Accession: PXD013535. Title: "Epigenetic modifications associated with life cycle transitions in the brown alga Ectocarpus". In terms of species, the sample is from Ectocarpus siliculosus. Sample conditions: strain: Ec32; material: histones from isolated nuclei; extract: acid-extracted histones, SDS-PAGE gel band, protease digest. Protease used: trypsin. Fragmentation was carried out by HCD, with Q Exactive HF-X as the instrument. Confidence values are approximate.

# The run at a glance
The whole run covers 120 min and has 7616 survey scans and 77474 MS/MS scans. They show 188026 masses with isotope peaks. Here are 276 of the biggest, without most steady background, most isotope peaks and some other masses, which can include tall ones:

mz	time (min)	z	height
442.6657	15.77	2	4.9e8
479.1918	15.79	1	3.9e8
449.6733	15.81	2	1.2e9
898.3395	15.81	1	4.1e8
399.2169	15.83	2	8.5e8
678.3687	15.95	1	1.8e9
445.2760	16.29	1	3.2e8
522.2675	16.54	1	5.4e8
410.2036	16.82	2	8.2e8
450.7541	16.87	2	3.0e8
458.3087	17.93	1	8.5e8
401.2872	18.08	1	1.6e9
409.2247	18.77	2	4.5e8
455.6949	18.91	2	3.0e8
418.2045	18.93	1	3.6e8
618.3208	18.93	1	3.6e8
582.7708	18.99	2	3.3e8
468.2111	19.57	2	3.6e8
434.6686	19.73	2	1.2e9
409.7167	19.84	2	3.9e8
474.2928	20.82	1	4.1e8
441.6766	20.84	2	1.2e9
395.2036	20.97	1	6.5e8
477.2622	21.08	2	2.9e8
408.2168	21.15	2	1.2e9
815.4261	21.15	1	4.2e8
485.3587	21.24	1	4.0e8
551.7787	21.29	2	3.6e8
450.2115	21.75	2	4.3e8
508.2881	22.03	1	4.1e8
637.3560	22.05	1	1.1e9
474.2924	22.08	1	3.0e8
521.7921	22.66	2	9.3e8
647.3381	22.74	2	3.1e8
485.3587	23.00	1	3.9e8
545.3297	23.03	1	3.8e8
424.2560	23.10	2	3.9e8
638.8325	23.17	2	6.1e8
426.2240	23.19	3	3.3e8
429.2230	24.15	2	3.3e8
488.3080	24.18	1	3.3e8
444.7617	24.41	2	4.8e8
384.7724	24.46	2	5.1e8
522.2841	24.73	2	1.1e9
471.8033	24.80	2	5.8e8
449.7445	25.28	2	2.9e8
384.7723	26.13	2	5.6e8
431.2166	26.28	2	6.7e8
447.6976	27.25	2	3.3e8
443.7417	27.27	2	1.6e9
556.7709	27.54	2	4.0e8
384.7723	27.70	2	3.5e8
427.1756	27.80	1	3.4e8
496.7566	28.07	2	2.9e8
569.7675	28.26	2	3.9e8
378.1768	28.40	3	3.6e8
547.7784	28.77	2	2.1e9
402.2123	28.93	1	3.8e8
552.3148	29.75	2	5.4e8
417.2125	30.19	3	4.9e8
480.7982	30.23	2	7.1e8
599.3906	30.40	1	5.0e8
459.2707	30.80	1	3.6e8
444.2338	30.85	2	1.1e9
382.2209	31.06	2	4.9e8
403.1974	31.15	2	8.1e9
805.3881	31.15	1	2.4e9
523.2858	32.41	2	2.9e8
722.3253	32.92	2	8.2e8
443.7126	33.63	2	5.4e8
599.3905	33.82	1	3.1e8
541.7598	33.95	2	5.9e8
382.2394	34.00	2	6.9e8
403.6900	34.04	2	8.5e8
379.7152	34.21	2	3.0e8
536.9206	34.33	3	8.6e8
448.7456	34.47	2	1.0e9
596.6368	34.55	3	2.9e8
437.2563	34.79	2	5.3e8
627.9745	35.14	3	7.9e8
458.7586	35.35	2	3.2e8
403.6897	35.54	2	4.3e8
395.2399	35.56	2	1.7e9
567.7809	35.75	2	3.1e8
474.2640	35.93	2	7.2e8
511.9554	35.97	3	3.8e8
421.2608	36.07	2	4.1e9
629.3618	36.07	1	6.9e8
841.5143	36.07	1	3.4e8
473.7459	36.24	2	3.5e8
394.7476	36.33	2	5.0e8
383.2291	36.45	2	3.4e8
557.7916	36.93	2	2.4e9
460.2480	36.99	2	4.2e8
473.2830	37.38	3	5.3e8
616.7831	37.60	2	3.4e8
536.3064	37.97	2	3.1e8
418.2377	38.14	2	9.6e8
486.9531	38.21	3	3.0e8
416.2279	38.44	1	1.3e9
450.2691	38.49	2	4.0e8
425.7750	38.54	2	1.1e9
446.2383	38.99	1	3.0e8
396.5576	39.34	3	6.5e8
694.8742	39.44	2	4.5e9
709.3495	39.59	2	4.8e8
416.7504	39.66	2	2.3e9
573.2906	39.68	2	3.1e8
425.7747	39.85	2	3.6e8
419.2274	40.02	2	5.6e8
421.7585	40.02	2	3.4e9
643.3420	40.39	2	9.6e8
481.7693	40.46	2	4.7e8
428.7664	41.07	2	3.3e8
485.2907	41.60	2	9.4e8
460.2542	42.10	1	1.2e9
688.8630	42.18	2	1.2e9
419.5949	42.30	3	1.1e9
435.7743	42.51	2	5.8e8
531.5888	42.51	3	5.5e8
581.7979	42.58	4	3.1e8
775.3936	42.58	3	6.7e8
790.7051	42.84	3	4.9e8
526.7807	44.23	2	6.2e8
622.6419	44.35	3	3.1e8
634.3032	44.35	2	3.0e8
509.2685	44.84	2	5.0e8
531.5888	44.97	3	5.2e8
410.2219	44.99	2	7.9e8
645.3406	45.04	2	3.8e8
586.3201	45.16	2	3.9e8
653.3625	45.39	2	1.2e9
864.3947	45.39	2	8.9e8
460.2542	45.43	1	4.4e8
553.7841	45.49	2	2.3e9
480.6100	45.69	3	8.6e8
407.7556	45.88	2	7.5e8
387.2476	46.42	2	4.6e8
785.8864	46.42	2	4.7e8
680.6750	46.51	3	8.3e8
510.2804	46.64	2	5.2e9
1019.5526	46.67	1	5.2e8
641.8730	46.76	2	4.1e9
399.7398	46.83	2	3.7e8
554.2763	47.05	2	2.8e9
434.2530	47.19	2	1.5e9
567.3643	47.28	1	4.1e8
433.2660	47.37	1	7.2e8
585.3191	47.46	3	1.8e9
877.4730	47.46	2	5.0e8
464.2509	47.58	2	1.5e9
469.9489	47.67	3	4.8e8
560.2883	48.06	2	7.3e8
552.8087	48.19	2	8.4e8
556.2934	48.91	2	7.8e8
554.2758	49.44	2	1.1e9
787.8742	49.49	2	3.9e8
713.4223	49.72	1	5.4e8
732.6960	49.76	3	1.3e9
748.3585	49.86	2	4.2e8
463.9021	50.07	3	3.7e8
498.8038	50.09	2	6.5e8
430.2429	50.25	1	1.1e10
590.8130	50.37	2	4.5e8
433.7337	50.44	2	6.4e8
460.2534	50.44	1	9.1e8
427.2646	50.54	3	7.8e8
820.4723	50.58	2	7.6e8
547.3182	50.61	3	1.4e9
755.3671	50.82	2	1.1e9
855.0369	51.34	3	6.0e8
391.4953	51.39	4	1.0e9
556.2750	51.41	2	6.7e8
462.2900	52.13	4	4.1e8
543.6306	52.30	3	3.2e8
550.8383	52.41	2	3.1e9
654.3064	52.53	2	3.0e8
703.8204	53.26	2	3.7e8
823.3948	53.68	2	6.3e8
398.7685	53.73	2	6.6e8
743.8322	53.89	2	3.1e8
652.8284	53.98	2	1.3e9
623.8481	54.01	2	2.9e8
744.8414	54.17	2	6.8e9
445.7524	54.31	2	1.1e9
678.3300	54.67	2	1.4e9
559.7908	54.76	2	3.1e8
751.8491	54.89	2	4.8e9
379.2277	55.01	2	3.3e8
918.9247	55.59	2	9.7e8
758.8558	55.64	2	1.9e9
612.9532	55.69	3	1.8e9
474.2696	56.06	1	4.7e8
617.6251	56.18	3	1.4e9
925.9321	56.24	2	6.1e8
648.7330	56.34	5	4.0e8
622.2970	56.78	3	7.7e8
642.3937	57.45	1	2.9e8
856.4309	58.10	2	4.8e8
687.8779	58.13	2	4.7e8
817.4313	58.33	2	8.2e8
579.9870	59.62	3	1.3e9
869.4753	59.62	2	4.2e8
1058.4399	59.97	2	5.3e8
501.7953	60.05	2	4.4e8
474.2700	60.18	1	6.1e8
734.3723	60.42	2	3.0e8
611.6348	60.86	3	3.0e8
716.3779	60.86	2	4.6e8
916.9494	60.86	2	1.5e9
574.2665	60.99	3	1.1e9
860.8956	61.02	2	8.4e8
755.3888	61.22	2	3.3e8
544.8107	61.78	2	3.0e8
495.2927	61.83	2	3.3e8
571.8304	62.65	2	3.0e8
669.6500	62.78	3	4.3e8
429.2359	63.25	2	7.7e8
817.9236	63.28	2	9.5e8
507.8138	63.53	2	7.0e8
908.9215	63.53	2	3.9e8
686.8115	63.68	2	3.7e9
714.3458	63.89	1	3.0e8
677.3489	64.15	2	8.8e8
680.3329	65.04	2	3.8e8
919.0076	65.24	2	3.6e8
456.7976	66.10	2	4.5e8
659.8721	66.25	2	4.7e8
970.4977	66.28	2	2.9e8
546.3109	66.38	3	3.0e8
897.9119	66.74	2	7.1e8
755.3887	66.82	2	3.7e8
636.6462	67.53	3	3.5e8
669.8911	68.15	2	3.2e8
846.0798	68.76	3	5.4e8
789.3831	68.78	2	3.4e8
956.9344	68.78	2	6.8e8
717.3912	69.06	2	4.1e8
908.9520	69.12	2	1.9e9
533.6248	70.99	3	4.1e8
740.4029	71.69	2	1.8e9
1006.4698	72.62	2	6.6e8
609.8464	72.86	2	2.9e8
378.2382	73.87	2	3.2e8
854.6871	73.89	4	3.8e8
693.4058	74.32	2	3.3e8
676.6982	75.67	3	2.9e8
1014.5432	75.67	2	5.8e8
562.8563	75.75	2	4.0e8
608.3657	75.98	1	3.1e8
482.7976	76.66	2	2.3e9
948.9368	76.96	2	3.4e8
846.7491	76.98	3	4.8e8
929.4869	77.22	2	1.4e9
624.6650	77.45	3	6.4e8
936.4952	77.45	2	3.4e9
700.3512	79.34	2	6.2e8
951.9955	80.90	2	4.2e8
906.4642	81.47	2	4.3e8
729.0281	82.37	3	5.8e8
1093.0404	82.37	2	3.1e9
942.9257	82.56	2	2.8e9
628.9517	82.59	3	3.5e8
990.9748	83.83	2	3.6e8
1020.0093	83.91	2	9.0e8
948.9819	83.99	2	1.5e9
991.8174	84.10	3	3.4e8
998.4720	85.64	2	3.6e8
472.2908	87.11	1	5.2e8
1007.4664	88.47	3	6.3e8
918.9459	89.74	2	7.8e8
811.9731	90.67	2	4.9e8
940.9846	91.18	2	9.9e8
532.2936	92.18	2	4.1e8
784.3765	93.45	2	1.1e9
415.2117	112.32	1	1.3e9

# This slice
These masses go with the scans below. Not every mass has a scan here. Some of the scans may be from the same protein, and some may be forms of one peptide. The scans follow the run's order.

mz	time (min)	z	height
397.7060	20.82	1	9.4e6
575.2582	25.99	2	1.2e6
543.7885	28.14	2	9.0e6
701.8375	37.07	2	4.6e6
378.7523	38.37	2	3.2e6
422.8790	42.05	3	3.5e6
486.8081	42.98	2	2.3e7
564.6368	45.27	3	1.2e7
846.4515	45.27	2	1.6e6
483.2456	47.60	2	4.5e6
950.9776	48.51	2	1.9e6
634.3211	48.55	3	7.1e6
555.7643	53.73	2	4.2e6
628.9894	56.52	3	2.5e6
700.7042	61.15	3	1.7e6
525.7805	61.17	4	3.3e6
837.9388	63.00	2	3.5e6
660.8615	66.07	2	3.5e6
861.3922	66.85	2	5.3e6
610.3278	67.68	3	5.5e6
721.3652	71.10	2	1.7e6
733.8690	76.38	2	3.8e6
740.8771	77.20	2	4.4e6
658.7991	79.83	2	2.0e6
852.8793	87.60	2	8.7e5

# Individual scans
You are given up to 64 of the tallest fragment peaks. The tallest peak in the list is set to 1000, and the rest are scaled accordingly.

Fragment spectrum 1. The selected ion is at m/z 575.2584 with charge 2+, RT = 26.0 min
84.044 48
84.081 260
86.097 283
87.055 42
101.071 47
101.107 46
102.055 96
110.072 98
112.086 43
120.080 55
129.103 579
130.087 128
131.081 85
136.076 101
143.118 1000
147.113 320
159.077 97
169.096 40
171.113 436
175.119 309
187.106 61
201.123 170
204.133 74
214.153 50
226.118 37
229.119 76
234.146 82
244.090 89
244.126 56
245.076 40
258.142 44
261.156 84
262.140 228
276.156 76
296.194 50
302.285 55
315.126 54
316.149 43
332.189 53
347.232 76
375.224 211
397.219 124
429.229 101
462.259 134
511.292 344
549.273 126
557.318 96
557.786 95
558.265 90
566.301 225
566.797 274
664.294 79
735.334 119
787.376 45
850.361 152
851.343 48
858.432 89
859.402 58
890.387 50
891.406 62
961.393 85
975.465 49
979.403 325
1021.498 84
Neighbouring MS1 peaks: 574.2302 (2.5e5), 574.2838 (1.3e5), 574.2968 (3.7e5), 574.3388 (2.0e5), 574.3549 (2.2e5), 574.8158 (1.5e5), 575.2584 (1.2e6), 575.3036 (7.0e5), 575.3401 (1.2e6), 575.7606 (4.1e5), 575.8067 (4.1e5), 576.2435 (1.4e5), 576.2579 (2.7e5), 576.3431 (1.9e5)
Candidate peptides:
#1 AVEDADC[Propionamide]VEK (confidence 90%)
Protein: Acetyl-coenzyme A synthetase (Esi_0014_0168, D8LF03)
Matched peaks: 84.044 E-H2O immonium | 84.081 K-NH3 immonium | 101.107 K immonium | 102.055 E immonium | 129.103 y1-H2O+ | 130.087 y1-NH3+ | 143.118 a2+ | 147.113 y1+ | 171.113 b2+ | 258.142 y2-H2O+ | 276.156 y2+ | 375.224 y3+ | 549.273 y4+ | 664.294 y5+ | 735.334 y6+ | 850.361 y7+ | 961.393 y8-H2O+ | 979.403 y8+

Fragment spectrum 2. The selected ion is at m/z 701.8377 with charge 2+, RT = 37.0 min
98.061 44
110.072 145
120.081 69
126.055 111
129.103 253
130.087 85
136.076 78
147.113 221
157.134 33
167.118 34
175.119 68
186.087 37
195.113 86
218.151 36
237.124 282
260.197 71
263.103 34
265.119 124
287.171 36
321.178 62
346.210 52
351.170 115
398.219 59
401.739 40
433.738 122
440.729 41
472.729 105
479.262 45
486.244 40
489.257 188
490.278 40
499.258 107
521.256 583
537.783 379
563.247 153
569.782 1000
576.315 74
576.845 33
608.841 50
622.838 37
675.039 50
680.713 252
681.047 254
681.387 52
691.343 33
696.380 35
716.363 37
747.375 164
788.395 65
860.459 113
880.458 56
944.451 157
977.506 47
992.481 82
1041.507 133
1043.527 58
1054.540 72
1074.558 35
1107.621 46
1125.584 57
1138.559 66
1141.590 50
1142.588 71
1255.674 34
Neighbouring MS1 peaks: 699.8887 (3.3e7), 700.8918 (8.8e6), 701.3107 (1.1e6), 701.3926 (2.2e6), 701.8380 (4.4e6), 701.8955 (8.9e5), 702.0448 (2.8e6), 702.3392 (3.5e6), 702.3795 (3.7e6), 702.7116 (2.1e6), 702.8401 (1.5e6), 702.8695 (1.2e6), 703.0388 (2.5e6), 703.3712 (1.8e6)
Candidate peptides:
#1 TYPPPNAVPDGM[Oxidation]K (confidence 99%)
Protein: Acetyl-coenzyme A synthetase (Esi_0014_0168, D8LF03)
Matched peaks: 129.103 y1-H2O+ | 130.087 y1-NH3+ | 136.076 Y immonium | 147.113 y1+ | 167.118 PP-CO internal | 186.087 NA internal | 195.113 PP internal | 237.124 a2+ | 265.119 b2+ | 287.171 y3-CH4SO+ | 351.170 y3+ | 440.729 y9-CH4SO++ | 472.729 y9++ | 479.262 PPNAV internal | 489.257 y10-CH4SO++ | 521.256 y10++ | 537.783 y11-CH4SO++ | 563.247 y5+ | 569.782 y11++ | 576.315 PPPNAV internal | 880.458 y9-CH4SO+ | 944.451 y9+ | 977.506 y10-CH4SO+ | 1041.507 y10+ | 1074.558 y11-CH4SO+ | 1138.559 y11+
Looks chimeric with: HGRIAM[Oxidation]LAIAGHLTQQNTR [z=3] - 175.119 y1+ | 747.375 y6+ | 860.459 y7+ | 1054.540 y9+ | 1125.584 y10+

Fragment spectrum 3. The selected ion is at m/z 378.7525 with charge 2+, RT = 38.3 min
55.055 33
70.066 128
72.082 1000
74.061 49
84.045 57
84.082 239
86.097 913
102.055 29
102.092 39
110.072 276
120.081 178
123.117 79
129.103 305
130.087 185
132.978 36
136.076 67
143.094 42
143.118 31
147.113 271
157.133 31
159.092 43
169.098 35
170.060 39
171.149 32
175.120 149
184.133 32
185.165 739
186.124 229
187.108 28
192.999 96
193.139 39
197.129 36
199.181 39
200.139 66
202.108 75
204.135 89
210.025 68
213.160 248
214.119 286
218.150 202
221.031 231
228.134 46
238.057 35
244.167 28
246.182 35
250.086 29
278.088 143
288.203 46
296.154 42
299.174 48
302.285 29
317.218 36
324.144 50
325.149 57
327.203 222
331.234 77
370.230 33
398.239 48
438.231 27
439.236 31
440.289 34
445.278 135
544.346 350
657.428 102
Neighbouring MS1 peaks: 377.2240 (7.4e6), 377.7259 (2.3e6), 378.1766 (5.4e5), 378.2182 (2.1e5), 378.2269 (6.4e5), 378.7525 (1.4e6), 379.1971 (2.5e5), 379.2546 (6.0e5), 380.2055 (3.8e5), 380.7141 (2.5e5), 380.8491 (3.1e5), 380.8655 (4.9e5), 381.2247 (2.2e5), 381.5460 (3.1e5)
Candidate peptides:
#1 VLVNIAK (confidence 95%)
Protein: CCT-beta (Esi_0023_0162, D8LJ06)
Matched peaks: 72.082 V immonium | 84.082 K-NH3 immonium | 86.097 L/I immonium | 129.103 y1-H2O+ | 130.087 y1-NH3+ | 147.113 y1+ | 185.165 a2+ | 186.124 VN-CO internal | 200.139 y2-H2O+ | 213.160 b2+ | 214.119 VN internal | 218.150 y2+ | 228.134 NI internal | 299.174 NIA internal | 327.203 LVN internal | 331.234 y3+ | 398.239 VNIA internal | 440.289 LVNI internal | 445.278 y4+ | 544.346 y5+ | 657.428 y6+

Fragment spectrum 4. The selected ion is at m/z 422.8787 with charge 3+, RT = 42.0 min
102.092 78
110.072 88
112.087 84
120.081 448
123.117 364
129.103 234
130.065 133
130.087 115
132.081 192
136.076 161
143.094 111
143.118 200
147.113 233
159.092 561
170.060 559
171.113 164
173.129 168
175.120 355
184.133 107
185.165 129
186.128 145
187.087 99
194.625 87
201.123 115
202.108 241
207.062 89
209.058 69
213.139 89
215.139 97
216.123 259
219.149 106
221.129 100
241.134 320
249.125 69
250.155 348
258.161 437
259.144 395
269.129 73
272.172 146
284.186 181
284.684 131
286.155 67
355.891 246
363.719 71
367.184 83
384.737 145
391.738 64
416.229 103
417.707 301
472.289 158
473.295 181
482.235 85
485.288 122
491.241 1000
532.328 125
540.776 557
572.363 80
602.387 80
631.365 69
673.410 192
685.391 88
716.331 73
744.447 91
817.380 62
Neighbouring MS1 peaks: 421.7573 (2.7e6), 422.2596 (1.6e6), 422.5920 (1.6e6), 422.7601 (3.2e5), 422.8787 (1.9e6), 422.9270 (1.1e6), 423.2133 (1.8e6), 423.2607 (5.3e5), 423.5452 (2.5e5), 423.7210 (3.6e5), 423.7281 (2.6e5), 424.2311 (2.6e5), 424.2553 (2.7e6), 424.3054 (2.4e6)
Candidate peptides:
#1 WVFTTDEGRR (confidence 99%)
Protein: Acetyl-coenzyme A synthetase (Esi_0014_0168, D8LF03)
Matched peaks: 112.087 R-NH3 immonium | 120.081 F immonium | 159.092 W immonium | 175.120 y1+ | 194.625 y3++ | 258.161 a2+ | 259.144 y4++ | 286.155 b2+ | 367.184 y6++ | 417.707 y7++ | 482.235 y8-H2O++ | 491.241 y8++ | 540.776 y9++ | 716.331 y6-NH3+ | 817.380 y7-NH3+

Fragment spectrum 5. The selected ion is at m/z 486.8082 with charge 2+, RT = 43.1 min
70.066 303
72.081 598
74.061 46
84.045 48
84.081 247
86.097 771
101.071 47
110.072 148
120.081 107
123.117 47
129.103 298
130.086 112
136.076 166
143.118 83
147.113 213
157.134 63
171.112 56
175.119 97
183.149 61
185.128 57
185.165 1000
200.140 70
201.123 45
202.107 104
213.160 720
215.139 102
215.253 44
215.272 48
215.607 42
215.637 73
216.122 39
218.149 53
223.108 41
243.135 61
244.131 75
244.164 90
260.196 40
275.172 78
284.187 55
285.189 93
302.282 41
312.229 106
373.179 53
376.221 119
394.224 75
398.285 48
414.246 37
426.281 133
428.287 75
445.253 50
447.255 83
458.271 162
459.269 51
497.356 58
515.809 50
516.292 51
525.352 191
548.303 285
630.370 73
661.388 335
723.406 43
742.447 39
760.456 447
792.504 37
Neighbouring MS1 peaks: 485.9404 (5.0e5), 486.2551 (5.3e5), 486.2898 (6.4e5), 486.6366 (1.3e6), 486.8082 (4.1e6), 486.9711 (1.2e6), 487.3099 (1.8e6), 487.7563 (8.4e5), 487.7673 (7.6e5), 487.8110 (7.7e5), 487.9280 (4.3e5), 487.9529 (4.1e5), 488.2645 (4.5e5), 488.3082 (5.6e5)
Candidate peptides:
#1 VLVITATGAK (confidence 99%)
Protein: Acetyl-coenzyme A synthetase (Esi_0014_0168, D8LF03)
Matched peaks: 72.081 V immonium | 74.061 T immonium | 84.081 K-NH3 immonium | 86.097 L/I immonium | 129.103 y1-H2O+ | 130.086 y1-NH3+ | 147.113 y1+ | 185.165 a2+ | 200.140 y2-H2O+ | 201.123 y2-NH3+ | 213.160 b2+ | 215.139 IT internal | 218.149 y2+ | 275.172 y3+ | 312.229 b3+ | 376.221 y4+ | 447.255 y5+ | 548.303 y6+ | 661.388 y7+ | 742.447 y8-H2O+ | 760.456 y8+

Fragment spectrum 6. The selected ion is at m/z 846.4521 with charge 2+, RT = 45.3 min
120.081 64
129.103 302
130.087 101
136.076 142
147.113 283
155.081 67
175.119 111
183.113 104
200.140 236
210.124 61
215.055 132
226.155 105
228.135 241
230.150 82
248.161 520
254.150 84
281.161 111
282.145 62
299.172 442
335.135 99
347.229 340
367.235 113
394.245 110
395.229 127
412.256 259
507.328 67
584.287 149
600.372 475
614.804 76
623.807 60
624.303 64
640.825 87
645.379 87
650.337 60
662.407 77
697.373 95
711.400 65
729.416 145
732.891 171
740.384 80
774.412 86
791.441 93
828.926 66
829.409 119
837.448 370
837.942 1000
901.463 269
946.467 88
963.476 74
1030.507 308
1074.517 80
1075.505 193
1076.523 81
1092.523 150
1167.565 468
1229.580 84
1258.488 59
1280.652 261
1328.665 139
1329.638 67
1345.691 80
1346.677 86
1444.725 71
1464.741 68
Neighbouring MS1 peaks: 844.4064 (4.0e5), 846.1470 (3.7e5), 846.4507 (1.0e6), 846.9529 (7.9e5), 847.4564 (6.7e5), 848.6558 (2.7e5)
Candidate peptides:
#1 QVAILHEGDEPGVVTK (confidence 99%)
Protein: Acetyl-coenzyme A synthetase (Esi_0014_0168, D8LF03)
Matched peaks: 129.103 y1-H2O+ | 130.087 y1-NH3+ | 147.113 y1+ | 155.081 PG internal | 200.140 a2+ | 210.124 b2-H2O+ | 228.135 b2+ | 230.150 y2-H2O+ | 248.161 y2+ | 254.150 PGV internal | 281.161 b3-H2O+ | 282.145 b3-NH3+ | 299.172 b3+ | 347.229 y3+ | 394.245 b4-H2O+ | 395.229 b4-NH3+ | 412.256 b4+ | 507.328 b5-H2O+ | 584.287 y11++ | 600.372 y6+ | 614.804 b12-H2O++ | 623.807 b12++ | 624.303 b12++ 13C | 640.825 y12++ | 645.379 b6-NH3+ | 697.373 y13++ | 711.400 y7-H2O+ | 729.416 y7+ | 732.891 y14++ | 774.412 b7-NH3+ | 791.441 b7+ | 837.448 prec-H2O++ | 837.942 prec-NH3++ | 901.463 y9+ | 946.467 b9-NH3+ | 1030.507 y10+ | 1074.517 b10-H2O+ | 1075.505 b10-NH3+ | 1092.523 b10+ | 1167.565 y11+ | 1229.580 b12-NH3+ | 1280.652 y12+

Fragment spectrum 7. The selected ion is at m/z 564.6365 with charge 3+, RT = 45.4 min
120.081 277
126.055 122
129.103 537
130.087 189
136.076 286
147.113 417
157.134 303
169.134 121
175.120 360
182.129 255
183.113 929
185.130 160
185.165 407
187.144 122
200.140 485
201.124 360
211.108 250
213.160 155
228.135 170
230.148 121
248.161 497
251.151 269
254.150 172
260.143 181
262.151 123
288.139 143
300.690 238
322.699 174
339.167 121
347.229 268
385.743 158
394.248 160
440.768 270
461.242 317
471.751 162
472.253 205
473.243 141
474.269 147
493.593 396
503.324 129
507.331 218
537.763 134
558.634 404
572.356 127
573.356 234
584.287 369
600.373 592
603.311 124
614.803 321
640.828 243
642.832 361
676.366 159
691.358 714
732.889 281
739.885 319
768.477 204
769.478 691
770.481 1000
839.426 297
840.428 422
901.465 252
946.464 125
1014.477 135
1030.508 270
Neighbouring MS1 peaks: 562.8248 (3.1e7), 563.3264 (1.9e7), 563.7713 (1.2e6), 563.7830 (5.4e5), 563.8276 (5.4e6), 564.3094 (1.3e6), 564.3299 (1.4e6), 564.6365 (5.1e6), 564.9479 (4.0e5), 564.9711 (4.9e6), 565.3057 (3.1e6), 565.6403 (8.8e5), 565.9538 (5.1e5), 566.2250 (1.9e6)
Same neutral mass as scan 6, in a different charge state and at about the same time. Shared peaks include scan 6's y2+, y3+, y6+, y9+, y10+, y11++, y12++ and y14++.
Candidate peptides:
#1 QVAILHEGDEPGVVTK (confidence 99%)
Protein: Acetyl-coenzyme A synthetase (Esi_0014_0168, D8LF03)
Matched peaks: 129.103 y1-H2O+ | 130.087 y1-NH3+ | 147.113 y1+ | 200.140 a2+ | 211.108 b2-NH3+ | 228.135 b2+ | 230.148 y2-H2O+ | 248.161 y2+ | 254.150 PGV internal | 300.690 y6++ | 322.699 b6-H2O++ | 347.229 y3+ | 394.248 b4-H2O+ | 473.243 b9-H2O++ | 503.324 y5+ | 507.331 b5-H2O+ | 537.763 b10-H2O++ | 558.634 prec-H2O+++ | 584.287 y11++ | 600.373 y6+ | 614.803 b12-H2O++ | 640.828 y12++ | 732.889 y14++ | 901.465 y9+ | 946.464 b9-NH3+ | 1030.508 y10+

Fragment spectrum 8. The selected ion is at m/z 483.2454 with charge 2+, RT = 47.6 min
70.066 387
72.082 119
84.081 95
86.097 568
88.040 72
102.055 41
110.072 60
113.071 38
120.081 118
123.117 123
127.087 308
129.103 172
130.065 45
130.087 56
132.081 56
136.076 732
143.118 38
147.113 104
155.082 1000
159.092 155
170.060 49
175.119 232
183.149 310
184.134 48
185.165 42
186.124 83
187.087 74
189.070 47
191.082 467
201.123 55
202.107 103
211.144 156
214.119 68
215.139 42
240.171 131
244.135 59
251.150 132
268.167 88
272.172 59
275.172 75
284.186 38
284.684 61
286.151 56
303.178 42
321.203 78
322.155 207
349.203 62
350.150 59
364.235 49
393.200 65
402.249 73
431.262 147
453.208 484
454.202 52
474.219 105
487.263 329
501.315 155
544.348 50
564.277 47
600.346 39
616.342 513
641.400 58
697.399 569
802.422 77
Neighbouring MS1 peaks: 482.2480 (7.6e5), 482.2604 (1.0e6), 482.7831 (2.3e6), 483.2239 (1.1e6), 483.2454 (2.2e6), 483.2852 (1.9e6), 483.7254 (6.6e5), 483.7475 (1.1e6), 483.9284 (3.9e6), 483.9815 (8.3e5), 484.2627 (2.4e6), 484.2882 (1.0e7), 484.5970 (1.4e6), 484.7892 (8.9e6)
Candidate peptides:
#1 YWDVVQR (confidence 99%)
Protein: Acetyl-coenzyme A synthetase (Esi_0014_0168, D8LF03)
Matched peaks: 72.082 V immonium | 88.040 D immonium | 136.076 Y immonium | 159.092 W immonium | 175.119 y1+ | 286.151 y2-NH3+ | 303.178 y2+ | 322.155 a2+ | 350.150 b2+ | 393.200 y6-NH3++ | 402.249 y3+ | 501.315 y4+ | 616.342 y5+ | 802.422 y6+
Looks chimeric with: LHLNTDDPIGVGAK [z=3] - 147.113 y1+ | 251.150 b2+ | 275.172 y3+ | 364.235 b3+ | 431.262 y5+ | 544.348 y6+ | 641.400 y7+

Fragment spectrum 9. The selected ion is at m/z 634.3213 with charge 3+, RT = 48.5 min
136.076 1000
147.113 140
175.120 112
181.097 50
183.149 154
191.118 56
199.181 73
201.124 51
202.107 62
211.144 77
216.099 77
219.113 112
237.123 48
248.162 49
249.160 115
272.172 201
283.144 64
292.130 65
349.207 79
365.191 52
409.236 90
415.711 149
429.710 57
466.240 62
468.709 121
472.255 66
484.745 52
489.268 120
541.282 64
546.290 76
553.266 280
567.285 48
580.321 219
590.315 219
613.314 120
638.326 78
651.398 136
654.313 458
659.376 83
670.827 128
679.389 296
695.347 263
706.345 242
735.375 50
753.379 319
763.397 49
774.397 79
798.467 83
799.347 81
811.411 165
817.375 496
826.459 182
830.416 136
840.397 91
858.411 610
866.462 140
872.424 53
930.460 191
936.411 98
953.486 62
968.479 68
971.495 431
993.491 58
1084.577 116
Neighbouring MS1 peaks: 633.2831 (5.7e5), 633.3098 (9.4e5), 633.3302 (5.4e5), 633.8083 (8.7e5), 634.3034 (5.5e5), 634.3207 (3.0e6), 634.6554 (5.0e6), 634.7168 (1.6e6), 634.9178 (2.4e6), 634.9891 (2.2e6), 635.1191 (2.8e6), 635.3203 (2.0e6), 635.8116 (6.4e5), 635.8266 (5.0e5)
Candidate peptides:
#1 GVAHTTAGYLLYTGM[Oxidation]TTK (confidence 99%)
Protein: Acetyl-coenzyme A synthetase (Esi_0014_0168, D8LF03)
Matched peaks: 136.076 Y immonium | 147.113 y1+ | 248.162 y2+ | 292.130 AGY internal | 349.207 y3+ | 365.191 b4+ | 429.710 b9++ | 466.240 b5+ | 489.268 y5-CH4SO+ | 553.266 y5+ | 567.285 b6+ | 590.315 y6-CH4SO+ | 638.326 b7+ | 654.313 y6+ | 695.347 b8+ | 753.379 y7-CH4SO+ | 817.375 y7+ | 830.416 a9+ | 840.397 b9-H2O+ | 858.411 b9+ | 866.462 y8-CH4SO+ | 930.460 y8+ | 953.486 b10-H2O+ | 971.495 b10+ | 1084.577 b11+

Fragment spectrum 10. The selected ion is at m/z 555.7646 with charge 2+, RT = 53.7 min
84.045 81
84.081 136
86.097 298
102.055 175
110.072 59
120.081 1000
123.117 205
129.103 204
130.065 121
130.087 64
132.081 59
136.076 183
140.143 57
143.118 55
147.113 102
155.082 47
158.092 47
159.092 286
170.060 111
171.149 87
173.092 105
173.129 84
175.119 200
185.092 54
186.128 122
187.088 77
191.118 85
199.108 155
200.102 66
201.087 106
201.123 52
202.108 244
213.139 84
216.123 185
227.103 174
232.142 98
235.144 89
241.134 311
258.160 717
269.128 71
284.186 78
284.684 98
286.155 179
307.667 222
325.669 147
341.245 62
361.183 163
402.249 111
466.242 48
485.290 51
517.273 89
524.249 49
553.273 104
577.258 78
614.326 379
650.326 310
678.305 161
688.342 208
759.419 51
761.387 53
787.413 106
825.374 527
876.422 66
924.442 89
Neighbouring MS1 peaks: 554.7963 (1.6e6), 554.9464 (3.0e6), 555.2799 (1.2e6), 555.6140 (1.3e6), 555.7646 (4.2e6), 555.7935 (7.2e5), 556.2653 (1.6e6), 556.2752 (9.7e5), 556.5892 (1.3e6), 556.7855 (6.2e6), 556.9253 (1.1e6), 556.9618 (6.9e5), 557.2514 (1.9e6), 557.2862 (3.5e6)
Candidate peptides:
#1 WVFTTDEGR (confidence 99%)
Protein: Acetyl-coenzyme A synthetase (Esi_0014_0168, D8LF03)
Matched peaks: 84.045 E-H2O immonium | 102.055 E immonium | 120.081 F immonium | 158.092 y1-NH3+ | 159.092 W immonium | 175.119 y1+ | 232.142 y2+ | 258.160 a2+ | 286.155 b2+ | 361.183 y3+ | 577.258 y5+ | 678.305 y6+ | 825.374 y7+ | 924.442 y8+

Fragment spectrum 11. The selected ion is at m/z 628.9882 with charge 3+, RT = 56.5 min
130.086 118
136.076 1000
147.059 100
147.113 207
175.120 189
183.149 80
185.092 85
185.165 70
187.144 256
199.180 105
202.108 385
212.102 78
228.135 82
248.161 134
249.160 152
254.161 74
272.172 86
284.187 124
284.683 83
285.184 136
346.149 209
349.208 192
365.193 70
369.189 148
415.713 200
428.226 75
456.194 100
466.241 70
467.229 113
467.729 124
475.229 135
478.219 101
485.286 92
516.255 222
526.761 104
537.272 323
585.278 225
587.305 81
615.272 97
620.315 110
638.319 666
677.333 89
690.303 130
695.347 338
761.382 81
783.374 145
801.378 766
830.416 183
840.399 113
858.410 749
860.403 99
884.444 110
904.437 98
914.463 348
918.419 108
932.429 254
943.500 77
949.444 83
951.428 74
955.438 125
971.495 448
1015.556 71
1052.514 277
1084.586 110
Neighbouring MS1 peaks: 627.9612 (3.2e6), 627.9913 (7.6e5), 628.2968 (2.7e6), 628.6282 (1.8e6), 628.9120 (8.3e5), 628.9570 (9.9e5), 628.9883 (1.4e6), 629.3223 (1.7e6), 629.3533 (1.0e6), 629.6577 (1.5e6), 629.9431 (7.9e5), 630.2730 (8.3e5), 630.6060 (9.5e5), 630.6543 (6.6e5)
Relative to scan 9, this peptide measures about 16.00 Da lighter. Recurring here: that scan's b7+, b8+, b9+, b10+, b11+, y1+, y2+ and y3+. Shifted by that mass: scan 9's y5+ to 537.272, y7+ to 801.378, y8+ to 914.463.
Candidate peptides:
#1 GVAHTTAGYLLYTGMTTK (confidence 99%)
Protein: Acetyl-coenzyme A synthetase (Esi_0014_0168, D8LF03)
Matched peaks: 130.086 y1-NH3+ | 136.076 Y immonium | 147.113 y1+ | 228.135 b3+ | 248.161 y2+ | 349.208 y3+ | 365.193 b4+ | 466.241 b5+ | 537.272 y5+ | 620.315 b7-H2O+ | 638.319 b7+ | 677.333 b8-H2O+ | 695.347 b8+ | 783.374 y7-H2O+ | 801.378 y7+ | 830.416 a9+ | 840.399 b9-H2O+ | 858.410 b9+ | 914.463 y8+ | 943.500 a10+ | 971.495 b10+ | 1084.586 b11+

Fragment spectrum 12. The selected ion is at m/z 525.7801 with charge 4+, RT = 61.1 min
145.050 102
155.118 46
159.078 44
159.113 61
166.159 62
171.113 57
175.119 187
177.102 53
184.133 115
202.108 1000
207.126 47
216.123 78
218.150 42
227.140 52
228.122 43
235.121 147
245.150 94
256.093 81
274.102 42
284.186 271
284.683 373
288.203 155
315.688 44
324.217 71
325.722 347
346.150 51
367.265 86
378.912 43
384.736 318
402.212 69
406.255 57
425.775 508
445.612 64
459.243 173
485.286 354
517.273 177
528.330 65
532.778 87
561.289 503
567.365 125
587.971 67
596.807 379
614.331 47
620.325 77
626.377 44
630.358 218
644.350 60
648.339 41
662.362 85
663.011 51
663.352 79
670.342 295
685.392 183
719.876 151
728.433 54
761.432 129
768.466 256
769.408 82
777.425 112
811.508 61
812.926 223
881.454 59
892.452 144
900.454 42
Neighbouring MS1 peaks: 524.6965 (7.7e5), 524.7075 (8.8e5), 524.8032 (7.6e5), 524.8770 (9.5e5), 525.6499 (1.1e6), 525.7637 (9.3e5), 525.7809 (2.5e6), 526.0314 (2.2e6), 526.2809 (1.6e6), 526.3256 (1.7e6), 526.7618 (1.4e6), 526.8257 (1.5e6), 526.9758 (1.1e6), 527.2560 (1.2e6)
Candidate peptides:
#1 LGAPHSVVFAGFSAEALRDR (confidence 99%)
Protein: Acetyl-coenzyme A synthetase (Esi_0014_0168, D8LF03)
Matched peaks: 171.113 b2+ | 175.119 y1+ | 315.688 y5++ | 459.243 y8++ | 532.778 y9++ | 561.289 y10++ | 587.971 y16+++ | 596.807 y11++ | 620.325 y17+++ | 644.350 b7-H2O+ | 662.362 b7+ | 663.011 y19+++ | 670.342 y12++ | 719.876 y13++ | 761.432 b8+ | 769.408 y14++ | 812.926 y15++ | 881.454 y16++ | 900.454 y8-NH3+

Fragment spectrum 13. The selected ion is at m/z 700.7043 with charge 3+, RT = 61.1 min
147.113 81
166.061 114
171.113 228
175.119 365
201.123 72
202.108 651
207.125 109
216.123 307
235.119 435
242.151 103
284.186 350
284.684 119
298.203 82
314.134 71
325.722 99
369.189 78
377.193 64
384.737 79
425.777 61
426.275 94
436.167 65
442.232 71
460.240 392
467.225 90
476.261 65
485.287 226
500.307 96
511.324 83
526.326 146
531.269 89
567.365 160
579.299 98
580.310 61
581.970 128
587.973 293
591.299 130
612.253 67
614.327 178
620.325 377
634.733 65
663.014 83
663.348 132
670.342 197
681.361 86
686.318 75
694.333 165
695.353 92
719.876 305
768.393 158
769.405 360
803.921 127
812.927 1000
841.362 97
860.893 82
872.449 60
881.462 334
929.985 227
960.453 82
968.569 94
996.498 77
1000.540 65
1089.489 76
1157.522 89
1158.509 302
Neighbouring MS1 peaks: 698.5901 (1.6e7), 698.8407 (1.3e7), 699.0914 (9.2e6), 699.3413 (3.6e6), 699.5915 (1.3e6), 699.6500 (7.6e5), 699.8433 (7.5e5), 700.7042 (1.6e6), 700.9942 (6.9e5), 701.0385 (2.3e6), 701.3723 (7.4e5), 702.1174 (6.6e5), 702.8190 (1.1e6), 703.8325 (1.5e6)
The same neutral mass as scan 12, in a different charge state and at about the same time. Recurring here: that scan's y1+, y12++, y13++, y14++, y15++, y16++, y17+++ and y19+++.
Candidate peptides:
#1 LGAPHSVVFAGFSAEALRDR (confidence 90%)
Protein: Acetyl-coenzyme A synthetase (Esi_0014_0168, D8LF03)
Matched peaks: 171.113 b2+ | 175.119 y1+ | 242.151 b3+ | 476.261 b5+ | 620.325 y17+++ | 663.014 y19+++ | 663.348 y19+++ 13C | 670.342 y12++ | 719.876 y13++ | 769.405 y14++ | 803.921 y15-H2O++ | 812.927 y15++ | 872.449 y16-H2O++ | 881.462 y16++ | 929.985 y17++

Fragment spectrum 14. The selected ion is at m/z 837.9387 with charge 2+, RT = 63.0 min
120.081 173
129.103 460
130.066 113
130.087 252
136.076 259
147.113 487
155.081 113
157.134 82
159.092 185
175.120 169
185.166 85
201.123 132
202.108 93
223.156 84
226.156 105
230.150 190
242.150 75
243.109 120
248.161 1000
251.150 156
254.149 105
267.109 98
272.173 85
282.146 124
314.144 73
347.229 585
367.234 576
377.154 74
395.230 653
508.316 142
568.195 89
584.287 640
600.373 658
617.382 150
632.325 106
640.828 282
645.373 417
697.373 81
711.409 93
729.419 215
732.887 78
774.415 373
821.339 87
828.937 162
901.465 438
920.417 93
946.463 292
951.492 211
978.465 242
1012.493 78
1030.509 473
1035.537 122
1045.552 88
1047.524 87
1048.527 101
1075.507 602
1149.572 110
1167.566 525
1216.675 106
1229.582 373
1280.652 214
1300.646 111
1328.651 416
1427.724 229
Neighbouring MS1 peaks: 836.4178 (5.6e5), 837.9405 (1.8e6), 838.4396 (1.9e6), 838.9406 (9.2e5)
Against scan 7, the neutral mass is about 17.02 Da lighter. Shared peaks include that scan's y2+, y3+, y6+, y9+, y10+, y11++, y12++ and y14++.
Candidate peptides:
#1 [Gln->pyro-Glu]-QVAILHEGDEPGVVTK (confidence 99%)
Protein: Acetyl-coenzyme A synthetase (Esi_0014_0168, D8LF03)
Matched peaks: 129.103 y1-H2O+ | 130.087 y1-NH3+ | 147.113 y1+ | 155.081 PG internal | 201.123 VT internal | 223.156 LH-CO internal | 230.150 y2-H2O+ | 248.161 y2+ | 251.150 LH internal | 254.149 a3+ | 267.109 HE internal | 282.146 b3+ | 347.229 y3+ | 367.234 a4+ | 395.230 b4+ | 508.316 b5+ | 584.287 y11++ | 600.373 y6+ | 617.382 a6+ | 640.828 y12++ | 645.373 b6+ | 697.373 y13++ | 711.409 y7-H2O+ | 729.419 y7+ | 732.887 y14++ | 774.415 b7+ | 828.937 prec-H2O++ | 901.465 y9+ | 946.463 b9+ | 1012.493 y10-H2O+ | 1030.509 y10+ | 1075.507 b10+ | 1167.566 y11+ | 1229.582 b12+ | 1280.652 y12+ | 1328.651 b13+ | 1427.724 b14+

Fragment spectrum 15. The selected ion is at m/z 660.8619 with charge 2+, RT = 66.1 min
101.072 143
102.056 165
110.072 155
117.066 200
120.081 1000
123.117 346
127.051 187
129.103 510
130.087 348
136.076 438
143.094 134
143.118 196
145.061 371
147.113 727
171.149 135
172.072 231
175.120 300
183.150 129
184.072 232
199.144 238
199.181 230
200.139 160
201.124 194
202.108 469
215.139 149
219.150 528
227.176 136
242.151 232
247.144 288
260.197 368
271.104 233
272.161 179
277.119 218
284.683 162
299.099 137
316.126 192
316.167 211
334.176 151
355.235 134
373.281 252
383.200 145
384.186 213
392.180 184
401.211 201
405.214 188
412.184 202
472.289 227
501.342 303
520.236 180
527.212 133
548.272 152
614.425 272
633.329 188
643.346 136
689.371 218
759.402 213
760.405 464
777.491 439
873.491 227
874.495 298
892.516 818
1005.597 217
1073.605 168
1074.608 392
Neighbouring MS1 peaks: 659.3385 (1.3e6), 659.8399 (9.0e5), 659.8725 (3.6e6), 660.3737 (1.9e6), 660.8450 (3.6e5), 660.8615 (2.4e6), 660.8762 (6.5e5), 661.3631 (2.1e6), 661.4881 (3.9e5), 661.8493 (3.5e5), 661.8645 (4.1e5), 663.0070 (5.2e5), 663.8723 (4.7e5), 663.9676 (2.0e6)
Candidate peptides:
#1 GSGNLDYIQIIK (confidence 99%)
Protein: CCT-beta (Esi_0023_0162, D8LJ06)
Matched peaks: 101.072 Q immonium | 117.066 a2+ | 127.051 b2-H2O+ | 129.103 y1-H2O+ | 130.087 y1-NH3+ | 136.076 Y immonium | 145.061 b2+ | 147.113 y1+ | 184.072 b3-H2O+ | 260.197 y2+ | 299.099 b4-NH3+ | 316.126 b4+ | 355.235 IQI internal | 373.281 y3+ | 392.180 LDY internal | 405.214 YIQ internal | 412.184 b5-NH3+ | 501.342 y4+ | 527.212 b6-NH3+ | 614.425 y5+ | 777.491 y6+ | 892.516 y7+ | 1005.597 y8+

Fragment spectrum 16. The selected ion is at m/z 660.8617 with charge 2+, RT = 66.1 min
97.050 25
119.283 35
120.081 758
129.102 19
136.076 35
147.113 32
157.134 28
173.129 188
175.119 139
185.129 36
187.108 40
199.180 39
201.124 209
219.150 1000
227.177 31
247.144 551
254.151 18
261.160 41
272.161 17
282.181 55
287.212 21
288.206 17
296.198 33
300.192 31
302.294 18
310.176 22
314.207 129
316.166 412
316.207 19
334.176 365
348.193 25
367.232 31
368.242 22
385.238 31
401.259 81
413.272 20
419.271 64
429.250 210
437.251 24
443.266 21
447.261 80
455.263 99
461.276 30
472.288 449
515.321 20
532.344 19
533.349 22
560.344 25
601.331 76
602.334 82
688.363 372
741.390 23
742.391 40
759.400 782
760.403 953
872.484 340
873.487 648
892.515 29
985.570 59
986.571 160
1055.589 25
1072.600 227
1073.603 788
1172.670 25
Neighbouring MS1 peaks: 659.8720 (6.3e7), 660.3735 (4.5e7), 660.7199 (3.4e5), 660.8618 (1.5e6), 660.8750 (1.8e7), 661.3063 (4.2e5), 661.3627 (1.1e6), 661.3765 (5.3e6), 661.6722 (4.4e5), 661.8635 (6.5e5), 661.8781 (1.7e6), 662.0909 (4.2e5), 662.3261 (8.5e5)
Candidate peptides:
#1 GSGNLDYIQIIK (confidence 55%)
#2 VTVM[Oxidation]LEELLEK as its M+1 isotope (confidence 5%)
More than one sequence is compatible with the scan.
Protein: CCT-beta (Esi_0023_0162, D8LJ06), if the peptide is right
Matched peaks for the first candidate: 129.102 y1-H2O+ | 136.076 Y immonium | 147.113 y1+ | 892.515 y7+
Looks chimeric with: FVSLIASEPSIR [z=2] - 175.119 y1+ | 247.144 b2+ | 334.176 b3+ | 447.261 b4+ | 472.288 y4+ | 560.344 b5+ | 601.331 y5+ | 688.363 y6+ | 759.400 y7+ | 872.484 y8+ | 985.570 y9+ | 1072.600 y10+

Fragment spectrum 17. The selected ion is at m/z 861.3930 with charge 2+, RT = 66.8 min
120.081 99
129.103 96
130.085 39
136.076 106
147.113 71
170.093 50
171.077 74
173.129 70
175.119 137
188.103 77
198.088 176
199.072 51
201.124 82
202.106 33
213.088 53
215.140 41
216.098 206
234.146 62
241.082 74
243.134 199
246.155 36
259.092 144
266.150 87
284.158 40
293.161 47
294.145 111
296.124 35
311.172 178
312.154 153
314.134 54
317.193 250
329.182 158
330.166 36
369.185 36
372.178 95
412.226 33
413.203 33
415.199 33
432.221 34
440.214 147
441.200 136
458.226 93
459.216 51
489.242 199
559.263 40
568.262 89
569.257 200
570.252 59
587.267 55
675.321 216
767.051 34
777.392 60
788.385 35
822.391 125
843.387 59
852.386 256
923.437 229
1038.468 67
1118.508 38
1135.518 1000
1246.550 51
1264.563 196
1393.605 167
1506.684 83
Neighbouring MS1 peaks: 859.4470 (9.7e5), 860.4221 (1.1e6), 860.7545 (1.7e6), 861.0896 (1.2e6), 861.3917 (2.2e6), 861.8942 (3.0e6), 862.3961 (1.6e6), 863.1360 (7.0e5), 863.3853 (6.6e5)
Candidate peptides:
#1 QSLEEPDTFWGDAAR (confidence 99%)
Protein: Acetyl-coenzyme A synthetase (Esi_0014_0168, D8LF03)
Matched peaks: 120.081 F immonium | 173.129 SL-CO internal | 175.119 y1+ | 188.103 a2+ | 198.088 b2-H2O+ | 199.072 b2-NH3+ | 201.124 SL internal | 213.088 PD internal | 215.140 LE-CO internal | 216.098 b2+ | 241.082 EE-H2O internal | 243.134 LE internal | 246.155 y2+ | 259.092 EE internal | 296.124 PDT-H2O internal | 311.172 b3-H2O+ | 312.154 b3-NH3+ | 314.134 PDT internal | 317.193 y3+ | 329.182 b3+ | 330.166 SLE internal | 372.178 LEE internal | 432.221 y4+ | 440.214 b4-H2O+ | 441.200 b4-NH3+ | 458.226 b4+ | 489.242 y5+ | 559.263 y10-H2O++ | 568.262 y10++ | 569.257 b5-H2O+ | 587.267 b5+ | 675.321 y6+ | 822.391 y7+ | 852.386 prec-H2O++ | 923.437 y8+ | 1038.468 y9+ | 1135.518 y10+ | 1246.550 y11-H2O+ | 1264.563 y11+ | 1393.605 y12+ | 1506.684 y13+

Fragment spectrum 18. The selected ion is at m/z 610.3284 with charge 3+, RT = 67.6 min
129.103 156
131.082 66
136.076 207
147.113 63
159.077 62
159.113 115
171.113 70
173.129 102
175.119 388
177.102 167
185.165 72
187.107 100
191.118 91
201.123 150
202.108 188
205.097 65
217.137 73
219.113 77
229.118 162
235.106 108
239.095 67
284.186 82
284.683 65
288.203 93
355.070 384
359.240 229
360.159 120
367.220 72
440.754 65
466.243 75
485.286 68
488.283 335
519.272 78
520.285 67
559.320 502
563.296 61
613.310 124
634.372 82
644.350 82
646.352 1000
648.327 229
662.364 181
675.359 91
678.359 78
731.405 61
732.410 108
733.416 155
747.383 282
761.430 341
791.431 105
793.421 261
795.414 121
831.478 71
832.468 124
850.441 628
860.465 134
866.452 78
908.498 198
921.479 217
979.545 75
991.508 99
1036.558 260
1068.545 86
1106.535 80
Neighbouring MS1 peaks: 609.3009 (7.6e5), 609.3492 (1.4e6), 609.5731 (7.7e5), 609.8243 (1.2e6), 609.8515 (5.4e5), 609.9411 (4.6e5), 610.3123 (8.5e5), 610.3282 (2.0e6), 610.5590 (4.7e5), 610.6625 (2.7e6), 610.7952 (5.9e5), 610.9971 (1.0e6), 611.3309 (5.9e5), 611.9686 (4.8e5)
Compared with scan 12, this peptide measures about 271.13 Da lighter. Shared peaks include scan 12's b2+, b7+, b8+ and y1+.
Candidate peptides:
#1 LGAPHSVVFAGFSAEALR (confidence 99%)
Protein: Acetyl-coenzyme A synthetase (Esi_0014_0168, D8LF03)
Matched peaks: 131.082 SA-CO internal | 159.077 SA internal | 159.113 SV-CO internal | 171.113 b2+ | 175.119 y1+ | 177.102 GF-CO internal | 187.107 SV internal | 191.118 FA-CO internal | 205.097 GF internal | 219.113 FA internal | 235.106 FS internal | 288.203 y2+ | 359.240 y3+ | 488.283 y4+ | 520.285 PHSVV internal | 559.320 y5+ | 563.296 b6+ | 634.372 a7+ | 644.350 b7-H2O+ | 646.352 y6+ | 662.364 b7+ | 761.430 b8+ | 793.421 y7+ | 850.441 y8+ | 908.498 b9+ | 921.479 y9+ | 979.545 b10+ | 1036.558 b11+ | 1068.545 y10+

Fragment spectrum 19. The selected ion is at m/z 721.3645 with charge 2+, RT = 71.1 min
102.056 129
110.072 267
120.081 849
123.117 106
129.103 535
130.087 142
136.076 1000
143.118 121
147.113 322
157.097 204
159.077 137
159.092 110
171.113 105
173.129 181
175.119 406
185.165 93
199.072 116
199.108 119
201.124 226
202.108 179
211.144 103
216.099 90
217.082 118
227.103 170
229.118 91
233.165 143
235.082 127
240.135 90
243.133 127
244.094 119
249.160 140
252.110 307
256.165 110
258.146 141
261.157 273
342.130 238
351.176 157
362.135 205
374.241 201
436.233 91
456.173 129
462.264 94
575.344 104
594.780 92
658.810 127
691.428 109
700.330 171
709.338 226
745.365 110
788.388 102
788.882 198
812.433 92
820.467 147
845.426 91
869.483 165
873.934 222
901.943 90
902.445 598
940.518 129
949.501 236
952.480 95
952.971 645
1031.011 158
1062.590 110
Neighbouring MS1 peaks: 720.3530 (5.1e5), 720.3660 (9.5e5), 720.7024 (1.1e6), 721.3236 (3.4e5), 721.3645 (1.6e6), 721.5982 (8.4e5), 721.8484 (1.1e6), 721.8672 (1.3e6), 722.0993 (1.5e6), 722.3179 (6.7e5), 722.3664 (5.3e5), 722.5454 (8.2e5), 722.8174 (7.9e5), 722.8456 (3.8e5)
Candidate peptides:
#1 ESYLEEGFILNK (confidence 99%)
Protein: CCT-beta (Esi_0023_0162, D8LJ06)
Matched peaks: 102.056 a1+ | 120.081 F immonium | 129.103 y1-H2O+ | 130.087 y1-NH3+ | 136.076 Y immonium | 147.113 y1+ | 199.072 b2-H2O+ | 217.082 b2+ | 261.157 y2+ | 362.135 b3-H2O+ | 374.241 y3+ | 820.467 y7+ | 949.501 y8+ | 1062.590 y9+

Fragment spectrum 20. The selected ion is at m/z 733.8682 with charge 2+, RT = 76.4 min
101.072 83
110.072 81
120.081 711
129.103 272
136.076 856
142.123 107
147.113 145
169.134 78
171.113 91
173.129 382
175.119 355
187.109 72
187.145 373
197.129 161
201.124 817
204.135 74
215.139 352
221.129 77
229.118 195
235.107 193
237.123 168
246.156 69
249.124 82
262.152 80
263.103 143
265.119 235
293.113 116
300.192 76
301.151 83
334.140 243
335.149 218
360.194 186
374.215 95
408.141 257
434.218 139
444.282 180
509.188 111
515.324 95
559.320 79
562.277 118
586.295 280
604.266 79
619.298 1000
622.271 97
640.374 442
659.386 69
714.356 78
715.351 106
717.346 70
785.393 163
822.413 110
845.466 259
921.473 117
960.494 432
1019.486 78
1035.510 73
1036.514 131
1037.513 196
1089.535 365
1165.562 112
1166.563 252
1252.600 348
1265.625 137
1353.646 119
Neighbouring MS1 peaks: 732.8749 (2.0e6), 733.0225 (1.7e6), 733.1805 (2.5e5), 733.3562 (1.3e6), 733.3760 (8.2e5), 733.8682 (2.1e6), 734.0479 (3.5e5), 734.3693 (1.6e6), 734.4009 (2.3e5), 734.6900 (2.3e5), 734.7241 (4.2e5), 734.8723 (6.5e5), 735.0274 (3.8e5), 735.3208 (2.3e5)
Candidate peptides:
#1 ITYEDLLGQVC[Carbamidomethyl]R (confidence 99%)
Protein: Acetyl-coenzyme A synthetase (Esi_0014_0168, D8LF03)
Matched peaks: 101.072 Q immonium | 136.076 Y immonium | 171.113 LG internal | 175.119 y1+ | 187.145 a2+ | 197.129 b2-H2O+ | 201.124 DL-CO internal | 215.139 b2+ | 229.118 DL internal | 237.123 TY-CO internal | 265.119 TY internal | 293.113 YE internal | 335.149 y2+ | 360.194 b3-H2O+ | 408.141 YED internal | 434.218 y3+ | 509.188 TYED internal | 562.277 y4+ | 604.266 b5-H2O+ | 619.298 y5+ | 622.271 b5+ | 715.351 y6-NH3+ | 717.346 b6-H2O+ | 845.466 y7+ | 960.494 y8+ | 1089.535 y9+ | 1252.600 y10+ | 1353.646 y11+
Looks chimeric with: M[Oxidation]LVGM[Oxidation]VDTVFADVAQPDQAR [z=3] - 246.156 y2+ | 374.215 y3+ | 586.295 y5+ | 714.356 y6+ | 785.393 y7+

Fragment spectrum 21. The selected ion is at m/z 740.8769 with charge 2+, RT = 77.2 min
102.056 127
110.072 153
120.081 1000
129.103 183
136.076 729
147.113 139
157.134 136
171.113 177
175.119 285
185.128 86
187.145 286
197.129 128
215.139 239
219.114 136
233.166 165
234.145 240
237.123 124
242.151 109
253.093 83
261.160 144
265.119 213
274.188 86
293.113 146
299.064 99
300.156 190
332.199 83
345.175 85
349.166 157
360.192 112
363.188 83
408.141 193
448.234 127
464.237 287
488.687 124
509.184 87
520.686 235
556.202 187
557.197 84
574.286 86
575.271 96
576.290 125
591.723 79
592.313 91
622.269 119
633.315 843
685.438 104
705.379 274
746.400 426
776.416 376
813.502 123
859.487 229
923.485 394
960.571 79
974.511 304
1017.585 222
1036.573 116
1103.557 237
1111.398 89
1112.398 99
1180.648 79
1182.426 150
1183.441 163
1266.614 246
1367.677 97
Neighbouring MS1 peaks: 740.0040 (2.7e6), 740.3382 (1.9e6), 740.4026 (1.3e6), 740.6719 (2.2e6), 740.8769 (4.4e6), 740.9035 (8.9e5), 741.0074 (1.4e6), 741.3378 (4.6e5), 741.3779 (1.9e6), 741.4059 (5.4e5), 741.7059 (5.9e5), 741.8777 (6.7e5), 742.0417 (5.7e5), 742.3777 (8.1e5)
Against scan 20, the neutral mass is about 14.02 Da heavier. Recurring here: that scan's b2+, b5+ and y1+. Moved by the same mass: that scan's y2+ to 349.166, y3+ to 448.234, y4+ to 576.290, y5+ to 633.315, y7+ to 859.487.
Candidate peptides:
#1 ITYEDLLGQVC[Propionamide]R (confidence 90%)
Protein: Acetyl-coenzyme A synthetase (Esi_0014_0168, D8LF03)
Matched peaks: 102.056 E immonium | 136.076 Y immonium | 175.119 y1+ | 187.145 a2+ | 197.129 b2-H2O+ | 215.139 b2+ | 349.166 y2+ | 360.192 b3-H2O+ | 408.141 YED internal | 448.234 y3+ | 576.290 y4+ | 622.269 b5+ | 633.315 y5+ | 746.400 y6+ | 859.487 y7+ | 974.511 y8+ | 1103.557 y9+ | 1266.614 y10+ | 1367.677 y11+

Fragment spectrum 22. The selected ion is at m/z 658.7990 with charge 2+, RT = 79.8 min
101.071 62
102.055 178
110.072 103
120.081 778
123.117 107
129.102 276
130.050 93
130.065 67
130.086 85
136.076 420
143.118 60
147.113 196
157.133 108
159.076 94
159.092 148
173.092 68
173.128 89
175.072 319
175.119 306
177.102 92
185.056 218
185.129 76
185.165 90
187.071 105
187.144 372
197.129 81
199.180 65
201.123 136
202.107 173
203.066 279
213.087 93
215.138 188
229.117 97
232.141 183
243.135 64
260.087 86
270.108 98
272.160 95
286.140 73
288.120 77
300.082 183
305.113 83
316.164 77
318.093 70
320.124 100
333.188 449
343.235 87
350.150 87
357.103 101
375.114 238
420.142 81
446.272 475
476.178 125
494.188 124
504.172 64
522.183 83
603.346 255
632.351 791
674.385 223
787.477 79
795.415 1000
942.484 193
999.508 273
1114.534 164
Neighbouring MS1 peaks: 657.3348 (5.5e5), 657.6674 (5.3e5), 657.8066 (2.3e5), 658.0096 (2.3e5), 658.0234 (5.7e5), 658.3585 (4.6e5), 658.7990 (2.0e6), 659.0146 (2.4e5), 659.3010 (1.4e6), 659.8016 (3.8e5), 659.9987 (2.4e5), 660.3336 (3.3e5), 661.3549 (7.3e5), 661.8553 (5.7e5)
Candidate peptides:
#1 DSDGFYWITGR (confidence 99%)
Protein: Acetyl-coenzyme A synthetase (Esi_0014_0168, D8LF03)
Matched peaks: 120.081 F immonium | 136.076 Y immonium | 159.076 TG internal | 159.092 W immonium | 175.072 a2+ | 175.119 y1+ | 185.056 b2-H2O+ | 187.144 IT-CO internal | 197.129 IT-H2O internal | 203.066 b2+ | 215.138 IT internal | 232.141 y2+ | 260.087 SDG internal | 272.160 ITG internal | 300.082 b3-H2O+ | 316.164 y3-NH3+ | 318.093 b3+ | 320.124 DGF internal | 333.188 y3+ | 350.150 YW internal | 357.103 b4-H2O+ | 375.114 b4+ | 446.272 y4+ | 494.188 a5+ | 504.172 b5-H2O+ | 522.183 b5+ | 632.351 y5+ | 795.415 y6+ | 942.484 y7+ | 999.508 y8+ | 1114.534 y9+

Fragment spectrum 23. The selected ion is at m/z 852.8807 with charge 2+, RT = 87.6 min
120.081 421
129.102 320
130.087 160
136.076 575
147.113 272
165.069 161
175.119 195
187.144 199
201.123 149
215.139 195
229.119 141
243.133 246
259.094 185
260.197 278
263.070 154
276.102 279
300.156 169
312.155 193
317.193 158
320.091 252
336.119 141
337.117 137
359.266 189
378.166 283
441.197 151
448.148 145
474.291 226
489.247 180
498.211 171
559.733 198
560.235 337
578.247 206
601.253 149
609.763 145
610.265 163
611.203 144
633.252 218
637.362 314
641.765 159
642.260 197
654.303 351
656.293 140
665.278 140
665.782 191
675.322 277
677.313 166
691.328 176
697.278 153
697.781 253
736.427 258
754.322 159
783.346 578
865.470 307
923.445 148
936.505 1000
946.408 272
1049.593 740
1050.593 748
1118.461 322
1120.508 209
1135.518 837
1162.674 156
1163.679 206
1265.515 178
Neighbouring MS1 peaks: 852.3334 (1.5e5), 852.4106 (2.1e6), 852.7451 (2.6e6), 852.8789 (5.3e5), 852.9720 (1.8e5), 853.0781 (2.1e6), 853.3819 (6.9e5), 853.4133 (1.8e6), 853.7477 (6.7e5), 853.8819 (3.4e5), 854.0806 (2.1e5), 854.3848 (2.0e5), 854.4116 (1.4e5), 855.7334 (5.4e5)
Compared with scan 17, this peptide measures about 17.02 Da lighter. Recurring here: scan 17's y1+, y3+, y5+, y6+, y8+ and y10+. Shifted by that mass: scan 17's b3+ to 312.155, b4+ to 441.197.
Candidate peptides:
#1 [Gln->pyro-Glu]-QSLEEPDTFWGDAAR (confidence 99%)
Protein: Acetyl-coenzyme A synthetase (Esi_0014_0168, D8LF03)
Matched peaks: 120.081 F immonium | 175.119 y1+ | 312.155 b3+ | 317.193 y3+ | 441.197 b4+ | 489.247 y5+ | 675.322 y6+ | 923.445 y8+ | 1135.518 y10+
Looks chimeric with: M[Oxidation]VHNGVEYGDM[Oxidation]QLIAEVYDVLK [z=3] - 147.113 y1+ | 260.197 y2+ | 359.266 y3+ | 474.291 y4+ | 498.211 b4+ | 654.303 b6+ | 736.427 y6+ | 783.346 b7+ | 865.470 y7+ | 936.505 y8+ | 946.408 b8+ | 1049.593 y9+ | 1118.461 b10+ | 1162.674 y10+

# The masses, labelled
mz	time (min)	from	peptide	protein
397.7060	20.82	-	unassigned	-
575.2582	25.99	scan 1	AVEDADC[Propionamide]VEK	Acetyl-coenzyme A synthetase (D8LF03)
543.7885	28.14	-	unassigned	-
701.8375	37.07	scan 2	TYPPPNAVPDGM[Oxidation]K	Acetyl-coenzyme A synthetase (D8LF03)
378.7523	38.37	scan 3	VLVNIAK	CCT-beta (D8LJ06)
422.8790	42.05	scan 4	WVFTTDEGRR	Acetyl-coenzyme A synthetase (D8LF03)
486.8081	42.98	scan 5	VLVITATGAK	Acetyl-coenzyme A synthetase (D8LF03)
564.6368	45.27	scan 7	QVAILHEGDEPGVVTK	Acetyl-coenzyme A synthetase (D8LF03)
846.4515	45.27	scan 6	QVAILHEGDEPGVVTK	Acetyl-coenzyme A synthetase (D8LF03)
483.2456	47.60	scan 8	YWDVVQR	Acetyl-coenzyme A synthetase (D8LF03)
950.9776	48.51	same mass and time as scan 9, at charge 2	GVAHTTAGYLLYTGM[Oxidation]TTK	Acetyl-coenzyme A synthetase (D8LF03)
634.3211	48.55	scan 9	GVAHTTAGYLLYTGM[Oxidation]TTK	Acetyl-coenzyme A synthetase (D8LF03)
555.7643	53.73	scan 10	WVFTTDEGR	Acetyl-coenzyme A synthetase (D8LF03)
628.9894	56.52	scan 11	GVAHTTAGYLLYTGMTTK	Acetyl-coenzyme A synthetase (D8LF03)
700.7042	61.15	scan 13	LGAPHSVVFAGFSAEALRDR	Acetyl-coenzyme A synthetase (D8LF03)
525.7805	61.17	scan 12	LGAPHSVVFAGFSAEALRDR	Acetyl-coenzyme A synthetase (D8LF03)
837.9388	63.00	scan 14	[Gln->pyro-Glu]-QVAILHEGDEPGVVTK	Acetyl-coenzyme A synthetase (D8LF03)
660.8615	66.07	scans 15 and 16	GSGNLDYIQIIK	CCT-beta (D8LJ06)
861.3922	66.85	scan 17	QSLEEPDTFWGDAAR	Acetyl-coenzyme A synthetase (D8LF03)
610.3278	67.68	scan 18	LGAPHSVVFAGFSAEALR	Acetyl-coenzyme A synthetase (D8LF03)
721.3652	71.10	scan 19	ESYLEEGFILNK	CCT-beta (D8LJ06)
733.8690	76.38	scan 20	ITYEDLLGQVC[Carbamidomethyl]R	Acetyl-coenzyme A synthetase (D8LF03)
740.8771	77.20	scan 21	ITYEDLLGQVC[Propionamide]R	Acetyl-coenzyme A synthetase (D8LF03)
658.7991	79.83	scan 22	DSDGFYWITGR	Acetyl-coenzyme A synthetase (D8LF03)
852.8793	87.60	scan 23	[Gln->pyro-Glu]-QSLEEPDTFWGDAAR	Acetyl-coenzyme A synthetase (D8LF03)

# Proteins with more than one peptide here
- Scans 1, 2, 4, 5, 6, 7, 8, 9, 10, 11, 12, 13, 14, 17, 18, 20, 21, 22 and 23: 13 peptides of Acetyl-coenzyme A synthetase (Esi_0014_0168, D8LF03). These scans cover residues 46-58, 66-80, 127-154, 190-209, 217-226, 240-259, 305-322, 374-380 and 539-549 of its 688 residues.
- Scans 3, 15 and 19: 3 peptides of CCT-beta (Esi_0023_0162, D8LJ06). These scans cover residues 79-85, 188-199 and 207-218 of its 527 residues. Scan 16 may belong here too.